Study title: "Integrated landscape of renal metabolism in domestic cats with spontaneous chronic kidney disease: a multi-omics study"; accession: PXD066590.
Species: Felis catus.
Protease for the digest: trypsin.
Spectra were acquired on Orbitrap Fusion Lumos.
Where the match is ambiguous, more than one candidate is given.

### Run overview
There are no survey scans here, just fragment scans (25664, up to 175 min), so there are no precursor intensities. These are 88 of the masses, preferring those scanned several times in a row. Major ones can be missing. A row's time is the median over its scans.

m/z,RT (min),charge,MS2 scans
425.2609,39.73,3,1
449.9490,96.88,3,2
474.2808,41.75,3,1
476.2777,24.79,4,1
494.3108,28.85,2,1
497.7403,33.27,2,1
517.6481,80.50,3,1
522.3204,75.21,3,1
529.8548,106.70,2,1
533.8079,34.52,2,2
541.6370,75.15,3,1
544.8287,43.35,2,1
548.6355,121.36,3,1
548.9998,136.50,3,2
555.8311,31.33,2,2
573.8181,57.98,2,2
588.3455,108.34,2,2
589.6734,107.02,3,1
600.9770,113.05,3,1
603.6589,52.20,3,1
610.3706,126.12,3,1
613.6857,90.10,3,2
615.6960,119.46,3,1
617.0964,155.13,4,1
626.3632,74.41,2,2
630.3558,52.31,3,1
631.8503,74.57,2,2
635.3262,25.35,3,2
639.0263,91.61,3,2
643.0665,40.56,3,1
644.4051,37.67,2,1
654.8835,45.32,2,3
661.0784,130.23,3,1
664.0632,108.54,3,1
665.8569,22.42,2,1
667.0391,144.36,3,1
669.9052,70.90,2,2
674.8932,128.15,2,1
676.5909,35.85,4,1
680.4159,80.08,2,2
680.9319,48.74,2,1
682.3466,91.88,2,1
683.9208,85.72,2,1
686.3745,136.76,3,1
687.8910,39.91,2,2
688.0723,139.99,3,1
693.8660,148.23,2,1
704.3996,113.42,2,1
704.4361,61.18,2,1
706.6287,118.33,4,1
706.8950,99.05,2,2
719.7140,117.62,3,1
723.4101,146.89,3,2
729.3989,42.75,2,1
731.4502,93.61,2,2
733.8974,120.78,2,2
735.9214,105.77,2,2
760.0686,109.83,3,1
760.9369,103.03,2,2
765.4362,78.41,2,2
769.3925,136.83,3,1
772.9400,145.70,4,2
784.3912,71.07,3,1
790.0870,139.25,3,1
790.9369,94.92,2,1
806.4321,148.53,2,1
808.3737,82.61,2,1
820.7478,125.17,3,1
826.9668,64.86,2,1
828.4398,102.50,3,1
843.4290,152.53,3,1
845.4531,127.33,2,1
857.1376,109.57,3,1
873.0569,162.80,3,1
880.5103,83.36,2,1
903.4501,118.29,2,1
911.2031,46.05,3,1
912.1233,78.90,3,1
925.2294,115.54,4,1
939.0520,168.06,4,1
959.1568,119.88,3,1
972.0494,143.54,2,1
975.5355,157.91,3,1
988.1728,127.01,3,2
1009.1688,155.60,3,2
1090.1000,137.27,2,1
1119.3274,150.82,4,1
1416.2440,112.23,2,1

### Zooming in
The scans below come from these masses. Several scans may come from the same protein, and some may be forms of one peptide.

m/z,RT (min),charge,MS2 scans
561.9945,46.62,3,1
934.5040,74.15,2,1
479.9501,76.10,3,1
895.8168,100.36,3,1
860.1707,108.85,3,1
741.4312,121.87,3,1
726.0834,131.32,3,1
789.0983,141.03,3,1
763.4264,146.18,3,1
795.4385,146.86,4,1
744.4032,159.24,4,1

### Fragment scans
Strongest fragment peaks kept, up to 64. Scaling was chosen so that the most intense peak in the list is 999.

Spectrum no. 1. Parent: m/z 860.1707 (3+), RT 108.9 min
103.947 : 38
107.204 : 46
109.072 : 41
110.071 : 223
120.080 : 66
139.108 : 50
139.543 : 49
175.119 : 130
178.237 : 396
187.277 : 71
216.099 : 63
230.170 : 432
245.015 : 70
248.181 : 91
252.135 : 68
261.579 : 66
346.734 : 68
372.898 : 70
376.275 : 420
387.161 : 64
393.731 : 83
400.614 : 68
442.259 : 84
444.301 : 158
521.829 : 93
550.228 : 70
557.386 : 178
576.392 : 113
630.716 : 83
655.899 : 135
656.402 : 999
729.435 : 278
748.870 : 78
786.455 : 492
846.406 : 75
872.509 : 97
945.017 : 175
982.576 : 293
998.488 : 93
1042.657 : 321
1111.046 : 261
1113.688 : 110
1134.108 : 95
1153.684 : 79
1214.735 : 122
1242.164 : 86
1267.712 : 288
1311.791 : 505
Peptide candidates:
- [+229.1629]-TLLGDGPVVADPTAPNVK[+229.1629]VTR 99%
From: Rho GDP dissociation inhibitor beta (ARHGDIB, A0ABI7ZW65)
Assignments:
- 656.40: y_10^2
- 1311.79: y_10
- 786.46: b_6
- 230.17: intact tag
- 1042.66: y_7
- 982.58: b_8
- 1267.71: b_11
- 729.44: b_5
- 557.39: b_3
- 444.30: b_2
- 175.12: y_1
- 1214.74: y_9
- 1113.69: y_8
- 521.83: y_7^2

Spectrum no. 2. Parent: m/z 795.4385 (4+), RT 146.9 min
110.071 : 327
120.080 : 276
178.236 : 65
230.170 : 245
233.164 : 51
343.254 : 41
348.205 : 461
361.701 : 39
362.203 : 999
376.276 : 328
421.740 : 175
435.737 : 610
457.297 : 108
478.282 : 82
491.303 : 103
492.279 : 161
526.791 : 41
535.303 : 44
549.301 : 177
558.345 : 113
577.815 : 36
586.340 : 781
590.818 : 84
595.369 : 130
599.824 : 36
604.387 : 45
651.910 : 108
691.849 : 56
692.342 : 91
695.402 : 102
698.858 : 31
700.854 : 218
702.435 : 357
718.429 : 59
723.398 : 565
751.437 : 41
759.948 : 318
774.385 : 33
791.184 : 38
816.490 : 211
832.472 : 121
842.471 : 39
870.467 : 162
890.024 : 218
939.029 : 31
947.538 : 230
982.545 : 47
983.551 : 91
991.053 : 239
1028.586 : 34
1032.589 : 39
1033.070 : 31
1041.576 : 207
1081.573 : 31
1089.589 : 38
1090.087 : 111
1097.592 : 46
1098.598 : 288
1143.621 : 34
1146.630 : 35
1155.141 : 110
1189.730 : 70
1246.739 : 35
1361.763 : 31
Peptide candidates:
- [+229.1629]-LNEHFLNTSDFLDTIK[+229.1629]NNLDK[+229.1629] 99%
From: Isocitrate dehydrogenase [NADP] (IDH2, A0ABI7YM89)
Assignments:
- 362.20: b_4^2
- 586.34: b_3
- 435.74: b_5^2
- 723.40: b_4
- 702.44: y_8^2
- 376.28: y_1
- 110.07: immonium H
- 759.95: y_9^2
- 1098.60: y_15^2
- 120.08: immonium F
- 230.17: intact tag
- 991.05: y_13^2
- 947.54: y_12^2
- 890.02: y_11^2
- 700.85: b_10^2
- 816.49: y_10^2
- 1041.58: y_14^2
- 549.30: b_7^2
- 870.47: b_5
- 492.28: b_6^2
- 595.37: y_6^2
- 832.47: y_5
- 558.35: a_3
- 1090.09: y_15-NH3^2
- 1155.14: y_16^2
- 651.91: y_7^2
- 457.30: b_2
- 491.30: y_2
- 695.40: a_4
- 692.34: b_10-NH3^2
- 983.55: b_6
- 590.82: b_8-H2O^2
- 1189.73: y_6
- 718.43: y_4
- 691.85: b_10-H2O^2
- 982.55: y_13-NH3^2
- 1097.59: b_7
- 604.39: y_3
- 343.25: b_1
- 751.44: y_9-NH3^2
- 842.47: a_5
- 1089.59: y_15-H2O^2
- 791.18: precursor-NH3^4
- 599.82: b_8^2
- 1146.63: y_16-NH3^2
- 774.39: b_11^2
- 1033.07: y_14-NH3^2
- 939.03: y_12-NH3^2

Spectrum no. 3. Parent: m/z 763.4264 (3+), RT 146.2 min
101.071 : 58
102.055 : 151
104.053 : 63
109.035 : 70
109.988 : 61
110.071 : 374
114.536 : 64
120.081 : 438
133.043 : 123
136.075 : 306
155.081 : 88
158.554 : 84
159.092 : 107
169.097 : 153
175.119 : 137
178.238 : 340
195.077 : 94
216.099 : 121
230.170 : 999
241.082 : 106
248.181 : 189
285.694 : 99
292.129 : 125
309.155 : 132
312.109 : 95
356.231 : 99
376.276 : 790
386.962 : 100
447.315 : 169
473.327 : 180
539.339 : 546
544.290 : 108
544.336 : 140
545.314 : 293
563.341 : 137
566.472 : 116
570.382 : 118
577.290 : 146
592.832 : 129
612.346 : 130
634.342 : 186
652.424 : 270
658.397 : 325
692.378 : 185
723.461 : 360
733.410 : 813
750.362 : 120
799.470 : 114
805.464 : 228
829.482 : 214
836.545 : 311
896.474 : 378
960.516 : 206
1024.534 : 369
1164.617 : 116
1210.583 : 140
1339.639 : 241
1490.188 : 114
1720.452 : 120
Peptide candidates:
- [+229.1629]-TMATVYQEEGILALYK[+229.1629] 99%
From: Mitochondrial 2-oxodicarboxylate carrier (SLC25A21, A0ABI7X4Q2)
Assignments:
- 230.17: intact tag
- 733.41: b_5
- 376.28: y_1
- 539.34: y_2
- 896.47: b_6
- 1024.53: b_7
- 723.46: y_4
- 836.55: y_5
- 136.08: immonium Y
- 652.42: y_3
- 1339.64: b_10
- 634.34: b_4
- 102.06: immonium E
- 104.05: immonium M
- 101.07: immonium Q

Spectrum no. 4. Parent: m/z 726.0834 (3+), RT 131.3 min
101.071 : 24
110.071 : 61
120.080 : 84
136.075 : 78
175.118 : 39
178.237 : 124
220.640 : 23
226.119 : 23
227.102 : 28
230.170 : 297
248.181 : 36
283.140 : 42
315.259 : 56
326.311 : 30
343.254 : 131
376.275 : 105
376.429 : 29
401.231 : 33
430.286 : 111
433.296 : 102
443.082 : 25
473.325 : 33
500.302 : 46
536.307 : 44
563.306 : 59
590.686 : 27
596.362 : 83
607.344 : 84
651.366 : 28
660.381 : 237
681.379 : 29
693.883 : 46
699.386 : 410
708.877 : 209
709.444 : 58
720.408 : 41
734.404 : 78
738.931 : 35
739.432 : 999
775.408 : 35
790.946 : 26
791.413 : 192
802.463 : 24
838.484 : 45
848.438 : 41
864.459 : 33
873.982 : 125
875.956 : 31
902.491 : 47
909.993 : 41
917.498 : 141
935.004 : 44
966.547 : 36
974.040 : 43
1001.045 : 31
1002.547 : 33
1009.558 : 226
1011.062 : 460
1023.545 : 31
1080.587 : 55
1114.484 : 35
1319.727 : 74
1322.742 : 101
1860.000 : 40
Peptide candidates:
- [+229.1629]-LSPGDIREIQELYGK[+229.1629] 99%
From: Matrilysin (MMP7, P55032)
Assignments:
- 739.43: y_10^2
- 699.39: b_5
- 230.17: intact tag
- 917.50: y_14^2
- 343.25: b_1
- 873.98: y_13^2
- 430.29: b_2
- 376.28: y_1
- 433.30: y_2
- 596.36: y_3
- 136.08: immonium Y
- 734.40: b_11^2
- 709.44: y_4
- 315.26: a_1
- 1080.59: b_8-NH3
- 838.48: y_5
- 720.41: precursor-NH3^3
- 966.55: y_6
- 681.38: b_5-H2O
- 790.95: b_12^2
- 101.07: immonium Q

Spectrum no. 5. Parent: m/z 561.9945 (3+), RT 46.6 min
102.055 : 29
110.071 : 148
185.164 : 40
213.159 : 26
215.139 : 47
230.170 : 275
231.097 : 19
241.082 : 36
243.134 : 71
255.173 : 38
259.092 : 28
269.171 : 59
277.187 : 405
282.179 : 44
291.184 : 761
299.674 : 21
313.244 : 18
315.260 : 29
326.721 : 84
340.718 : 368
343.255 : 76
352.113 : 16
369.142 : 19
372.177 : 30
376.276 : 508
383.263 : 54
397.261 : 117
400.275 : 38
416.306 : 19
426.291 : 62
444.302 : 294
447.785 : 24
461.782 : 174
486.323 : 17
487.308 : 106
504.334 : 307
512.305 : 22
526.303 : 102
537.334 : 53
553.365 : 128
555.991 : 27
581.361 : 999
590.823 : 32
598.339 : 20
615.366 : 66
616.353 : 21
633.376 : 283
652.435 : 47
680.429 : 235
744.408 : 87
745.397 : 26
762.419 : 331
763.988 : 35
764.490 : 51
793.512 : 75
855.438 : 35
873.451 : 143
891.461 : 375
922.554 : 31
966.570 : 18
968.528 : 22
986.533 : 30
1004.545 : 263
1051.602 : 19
Peptide candidates:
- [+229.1629]-LTHVLEEEQK[+229.1629] 99%
From: Ubiquinone biosynthesis protein (COQ9, A0ABI7VW95)
Assignments:
- 581.36: b_3
- 291.18: b_3^2
- 376.28: y_1
- 891.46: y_5
- 340.72: b_4^2
- 762.42: y_4
- 504.33: y_2
- 444.30: b_2
- 633.38: y_3
- 230.17: intact tag
- 1004.55: y_6
- 680.43: b_4
- 461.78: b_6^2
- 110.07: immonium H
- 873.45: y_5-H2O
- 553.37: a_3
- 397.26: b_5^2
- 487.31: y_2-NH3
- 526.30: b_7^2
- 744.41: y_4-H2O
- 343.26: b_1
- 793.51: b_5
- 243.13: internal LE
- 615.37: y_3-H2O
- 426.29: b_2-H2O
- 652.44: a_4
- 215.14: internal LE-CO
- 282.18: b_3-H2O^2
- 185.16: internal VL-CO
- 241.08: internal EE-H2O
- 590.82: b_8^2
- 922.55: b_6
- 372.18: internal LEE
- 986.53: y_6-H2O
- 102.06: immonium E
- 315.26: a_1
- 259.09: internal EE
- 555.99: precursor-H2O^3
- 213.16: internal VL
- 745.40: y_4-NH3
- 616.35: y_3-NH3
- 231.10: internal EE-CO
- 1051.60: b_7
- 416.31: a_2
- 486.32: y_2-H2O

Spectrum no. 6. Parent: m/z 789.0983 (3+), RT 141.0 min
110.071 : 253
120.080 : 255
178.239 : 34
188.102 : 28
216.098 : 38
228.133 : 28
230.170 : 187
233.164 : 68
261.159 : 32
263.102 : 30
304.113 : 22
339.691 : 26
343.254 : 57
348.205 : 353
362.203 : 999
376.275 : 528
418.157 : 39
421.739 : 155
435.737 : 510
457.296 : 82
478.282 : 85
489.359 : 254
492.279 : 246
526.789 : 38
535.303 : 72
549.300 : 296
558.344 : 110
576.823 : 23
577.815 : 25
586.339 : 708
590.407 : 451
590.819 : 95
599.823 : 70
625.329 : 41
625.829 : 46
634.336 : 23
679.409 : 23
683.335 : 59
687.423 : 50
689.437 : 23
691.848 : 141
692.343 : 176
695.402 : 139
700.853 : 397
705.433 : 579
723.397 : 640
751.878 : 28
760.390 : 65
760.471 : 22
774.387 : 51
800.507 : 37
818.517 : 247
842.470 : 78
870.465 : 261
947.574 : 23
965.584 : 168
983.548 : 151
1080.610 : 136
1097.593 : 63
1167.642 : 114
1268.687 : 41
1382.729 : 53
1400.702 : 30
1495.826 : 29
Relative to scan 2, this peptide measures about 813.45 Da lighter. Shared peaks include scan 2's b_6, b_6^2, b_7, b_7^2, b_8^2, b_10^2, b_11^2 and y_1.
Peptide candidates:
- [+229.1629]-LNEHFLNTSDFLDTIK[+229.1629] 99%
From: Isocitrate dehydrogenase [NADP] (IDH2, A0ABI7YM89)
Assignments:
- 362.20: b_4^2
- 586.34: b_3
- 723.40: b_4
- 705.43: y_4
- 376.28: y_1
- 435.74: b_5^2
- 590.41: y_3
- 700.85: b_10^2
- 549.30: b_7^2
- 870.47: b_5
- 120.08: immonium F
- 489.36: y_2
- 110.07: immonium H
- 818.52: y_5
- 492.28: b_6^2
- 230.17: intact tag
- 692.34: b_10-NH3^2
- 965.58: y_6
- 983.55: b_6
- 691.85: b_10-H2O^2
- 695.40: a_4
- 1080.61: y_7
- 1167.64: y_8
- 558.34: a_3
- 590.82: b_8-H2O^2
- 457.30: b_2
- 842.47: a_5
- 599.82: b_8^2
- 233.16: internal FL-CO
- 1097.59: b_7
- 343.25: b_1
- 1382.73: y_10
- 774.39: b_11^2
- 687.42: y_4-H2O
- 1268.69: y_9
- 418.16: internal NTSD
- 216.10: internal NT
- 800.51: y_5-H2O
- 261.16: internal FL
- 1400.70: b_10
- 263.10: internal DF
- 1495.83: y_11
- 188.10: internal NT-CO
- 228.13: internal LN
- 947.57: y_6-H2O
- 634.34: b_9-H2O^2
- 304.11: internal TSD

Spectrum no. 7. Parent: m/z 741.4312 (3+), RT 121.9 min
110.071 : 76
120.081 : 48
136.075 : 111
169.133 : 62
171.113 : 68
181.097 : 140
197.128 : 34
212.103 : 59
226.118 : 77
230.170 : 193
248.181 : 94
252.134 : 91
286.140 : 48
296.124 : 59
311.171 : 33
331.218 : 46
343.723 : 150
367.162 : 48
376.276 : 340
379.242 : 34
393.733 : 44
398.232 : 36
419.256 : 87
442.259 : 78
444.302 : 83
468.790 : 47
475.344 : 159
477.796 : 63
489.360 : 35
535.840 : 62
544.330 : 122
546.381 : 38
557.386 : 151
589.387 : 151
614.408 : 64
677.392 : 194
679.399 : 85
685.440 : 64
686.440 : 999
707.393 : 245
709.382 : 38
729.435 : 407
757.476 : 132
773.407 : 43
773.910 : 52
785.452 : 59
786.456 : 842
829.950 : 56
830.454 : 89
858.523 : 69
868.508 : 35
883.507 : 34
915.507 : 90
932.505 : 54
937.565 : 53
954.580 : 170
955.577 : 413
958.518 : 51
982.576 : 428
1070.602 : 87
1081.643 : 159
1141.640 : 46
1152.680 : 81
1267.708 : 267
Relative to scan 1, this peptide measures about 356.22 Da lighter. The peaks in common include that scan's b_2, b_3, b_5, b_6, b_8 and b_11. Moved by the same mass, divided by the ion's charge: that scan's y_7 to 686.44 (y_4 here), y_7^2 to 343.72 (y_4^2 here), y_8 to 757.48 (y_5 here), y_9 to 858.52 (y_6 here), y_10 to 955.58 (y_7 here).
Peptide candidates:
- [+229.1629]-TLLGDGPVVADPTAPNVK[+229.1629] 99%
From: Rho GDP dissociation inhibitor beta (ARHGDIB, A0ABI7ZW65)
Assignments:
- 686.44: y_4
- 786.46: b_6
- 982.58: b_8
- 955.58: y_7
- 729.44: b_5
- 376.28: y_1
- 1267.71: b_11
- 230.17: intact tag
- 954.58: a_8
- 475.34: y_2
- 1081.64: b_9
- 557.39: b_3
- 589.39: y_3
- 343.72: y_4^2
- 757.48: y_5
- 1070.60: y_8
- 444.30: b_2
- 1152.68: b_10
- 858.52: y_6
- 171.11: internal LG
- 614.41: b_4
- 169.13: internal PV-CO
- 212.10: internal PN
- 937.57: y_7-H2O
- 286.14: internal LGD
- 1141.64: y_9
- 331.22: b_1
- 883.51: b_7
- 379.24: y_5^2
- 197.13: internal PV
- 311.17: internal PNV

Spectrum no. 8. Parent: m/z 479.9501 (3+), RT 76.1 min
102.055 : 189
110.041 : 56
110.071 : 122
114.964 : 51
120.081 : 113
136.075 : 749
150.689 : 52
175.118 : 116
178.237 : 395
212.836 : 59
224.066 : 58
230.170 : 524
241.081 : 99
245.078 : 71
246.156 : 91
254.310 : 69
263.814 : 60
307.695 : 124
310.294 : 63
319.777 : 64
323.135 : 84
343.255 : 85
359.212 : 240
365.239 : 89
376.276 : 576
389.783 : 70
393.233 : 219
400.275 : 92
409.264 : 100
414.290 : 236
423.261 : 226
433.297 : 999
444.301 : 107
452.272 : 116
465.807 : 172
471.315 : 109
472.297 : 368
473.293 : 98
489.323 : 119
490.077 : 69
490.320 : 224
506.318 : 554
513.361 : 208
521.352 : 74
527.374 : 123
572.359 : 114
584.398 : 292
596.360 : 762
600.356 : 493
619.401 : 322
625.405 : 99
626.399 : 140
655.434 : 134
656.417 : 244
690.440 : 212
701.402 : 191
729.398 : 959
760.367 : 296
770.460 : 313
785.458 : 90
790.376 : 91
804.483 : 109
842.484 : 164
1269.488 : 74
Compared with scan 4, this peptide measures about 738.40 Da lighter. Shared peaks include scan 4's y_1, y_2 and y_3.
Peptide candidates:
- [+229.1629]-EIQELYGK[+229.1629] 99%
From: Matrilysin (MMP7, P55032)
Assignments:
- 433.30: y_2
- 729.40: b_4
- 596.36: y_3
- 136.08: immonium Y
- 376.28: y_1
- 230.17: intact tag
- 600.36: b_3
- 472.30: b_2
- 359.21: b_1
- 701.40: a_4
- 102.06: immonium E
- 842.48: b_5
- 572.36: a_3
- 444.30: a_2

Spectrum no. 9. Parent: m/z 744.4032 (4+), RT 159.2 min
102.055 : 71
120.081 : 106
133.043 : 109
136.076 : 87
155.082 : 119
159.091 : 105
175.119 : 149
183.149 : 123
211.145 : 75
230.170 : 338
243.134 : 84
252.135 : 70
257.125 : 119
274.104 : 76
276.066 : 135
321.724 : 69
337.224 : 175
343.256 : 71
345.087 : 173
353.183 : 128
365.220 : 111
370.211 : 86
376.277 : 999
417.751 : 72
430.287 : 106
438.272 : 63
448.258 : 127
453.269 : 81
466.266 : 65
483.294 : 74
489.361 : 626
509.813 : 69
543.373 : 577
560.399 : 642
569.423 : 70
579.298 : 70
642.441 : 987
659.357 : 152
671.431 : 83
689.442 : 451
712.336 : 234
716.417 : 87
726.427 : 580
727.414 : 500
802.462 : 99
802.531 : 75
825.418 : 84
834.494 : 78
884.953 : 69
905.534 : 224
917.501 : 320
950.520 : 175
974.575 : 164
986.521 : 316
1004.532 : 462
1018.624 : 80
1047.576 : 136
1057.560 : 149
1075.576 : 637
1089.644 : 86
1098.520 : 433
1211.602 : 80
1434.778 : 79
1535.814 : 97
Peptide candidates:
- [+229.1629]-LSLVC[+57.0215]DSAPGPITMDLTGDLEALK[+229.1629] 99%
From: Rho GDP dissociation inhibitor beta (ARHGDIB, A0ABI7ZW65)
Assignments:
- 376.28: y_1
- 642.44: b_4
- 560.40: y_3
- 1075.58: b_8
- 489.36: y_2
- 543.37: b_3
- 1004.53: b_7
- 689.44: y_4
- 230.17: intact tag
- 917.50: b_6
- 986.52: b_7-H2O
- 950.52: y_16^2
- 974.58: y_7
- 1057.56: b_8-H2O
- 1047.58: a_8
- 276.07: internal C[+57.0215]D
- 183.15: internal PI-CO
- 155.08: internal PG
- 365.22: internal PGPI
- 133.04: immonium C(cam)
- 430.29: b_2
- 1535.81: y_12
- 243.13: internal LE
- 671.43: y_4-H2O
- 1434.78: y_11
- 274.10: internal DSA
- 211.15: internal PI
- 802.53: y_5
- 102.06: immonium E
- 343.26: b_1
- 252.14: internal PGP
- 466.27: internal PGPIT

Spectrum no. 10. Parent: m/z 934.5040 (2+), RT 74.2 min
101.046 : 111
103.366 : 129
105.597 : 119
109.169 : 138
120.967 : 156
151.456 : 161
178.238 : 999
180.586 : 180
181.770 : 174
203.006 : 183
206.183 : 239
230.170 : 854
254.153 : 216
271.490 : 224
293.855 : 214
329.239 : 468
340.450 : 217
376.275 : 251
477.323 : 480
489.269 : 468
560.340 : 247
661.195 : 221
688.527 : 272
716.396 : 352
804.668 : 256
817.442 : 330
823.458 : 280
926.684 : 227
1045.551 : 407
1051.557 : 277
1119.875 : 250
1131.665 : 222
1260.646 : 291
Peptide candidates:
- [+229.1629]-VC[+57.0215]VQTVESGAMTK[+229.1629] 99%
From: Isocitrate dehydrogenase [NADP] (IDH2, A0ABI7YM89)
Assignments:
- 230.17: intact tag
- 477.32: y_2
- 489.27: b_2
- 329.24: b_1
- 1045.55: b_7
- 716.40: b_4
- 817.44: b_5
- 1260.65: b_10
- 823.46: y_6
- 1051.56: y_8
- 376.28: y_1
- 560.34: a_3

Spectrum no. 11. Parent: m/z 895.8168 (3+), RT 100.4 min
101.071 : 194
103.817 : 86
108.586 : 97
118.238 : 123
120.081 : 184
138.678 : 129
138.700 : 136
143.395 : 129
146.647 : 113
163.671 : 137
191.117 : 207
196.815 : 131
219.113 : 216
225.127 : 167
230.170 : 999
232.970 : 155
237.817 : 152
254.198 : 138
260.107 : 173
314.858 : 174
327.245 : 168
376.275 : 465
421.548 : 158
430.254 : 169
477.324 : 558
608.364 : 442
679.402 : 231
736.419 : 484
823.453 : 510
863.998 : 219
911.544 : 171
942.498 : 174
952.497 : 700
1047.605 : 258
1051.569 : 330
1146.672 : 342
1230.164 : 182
Compared with scan 10, the neutral mass is about 817.44 Da heavier. Shared peaks include that scan's y_1, y_2, y_6 and y_8. Moved by the same mass: scan 10's b_1 to 1146.67 (b_8 here).
Peptide candidates:
- FAQTLEK[+229.1629]VC[+57.0215]VQTVESGAMTK[+229.1629] 99%
From: Isocitrate dehydrogenase [NADP] (IDH2, A0ABI7YM89)
Assignments:
- 230.17: intact tag
- 952.50: y_7
- 477.32: y_2
- 823.45: y_6
- 736.42: y_5
- 376.28: y_1
- 608.36: y_3
- 1146.67: b_8
- 1051.57: y_8
- 1047.61: b_7
- 679.40: y_4
- 219.11: b_2
- 191.12: a_2
- 101.07: immonium Q
- 120.08: immonium F
- 260.11: internal VC[+57.0215]

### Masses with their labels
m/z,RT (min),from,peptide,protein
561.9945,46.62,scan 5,[+229.1629]-LTHVLEEEQK[+229.1629],COQ9
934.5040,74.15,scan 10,[+229.1629]-VC[+57.0215]VQTVESGAMTK[+229.1629],IDH2
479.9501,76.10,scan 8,[+229.1629]-EIQELYGK[+229.1629],MMP7
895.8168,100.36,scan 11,FAQTLEK[+229.1629]VC[+57.0215]VQTVESGAMTK[+229.1629],IDH2
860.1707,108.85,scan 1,[+229.1629]-TLLGDGPVVADPTAPNVK[+229.1629]VTR,ARHGDIB
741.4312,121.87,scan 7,[+229.1629]-TLLGDGPVVADPTAPNVK[+229.1629],ARHGDIB
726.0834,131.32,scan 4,[+229.1629]-LSPGDIREIQELYGK[+229.1629],MMP7
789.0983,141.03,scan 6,[+229.1629]-LNEHFLNTSDFLDTIK[+229.1629],IDH2
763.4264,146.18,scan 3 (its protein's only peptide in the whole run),[+229.1629]-TMATVYQEEGILALYK[+229.1629],SLC25A21 (rests on one peptide)
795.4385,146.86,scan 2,[+229.1629]-LNEHFLNTSDFLDTIK[+229.1629]NNLDK[+229.1629],IDH2
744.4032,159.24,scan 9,[+229.1629]-LSLVC[+57.0215]DSAPGPITMDLTGDLEALK[+229.1629],ARHGDIB

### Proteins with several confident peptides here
- Scans 1, 7 and 9: 3 peptides of Rho GDP dissociation inhibitor beta (ARHGDIB, A0ABI7ZW65). These scans cover residues 89-133 of its 239 residues.
- Scans 2, 6, 10 and 11: 4 peptides of Isocitrate dehydrogenase [NADP] (IDH2, A0ABI7YM89). These scans cover residues 394-413 and 427-447 of its 452 residues.
- Scans 4 and 8: 2 peptides of Matrilysin (MMP7, P55032). These scans cover residues 241-255 of its 262 residues.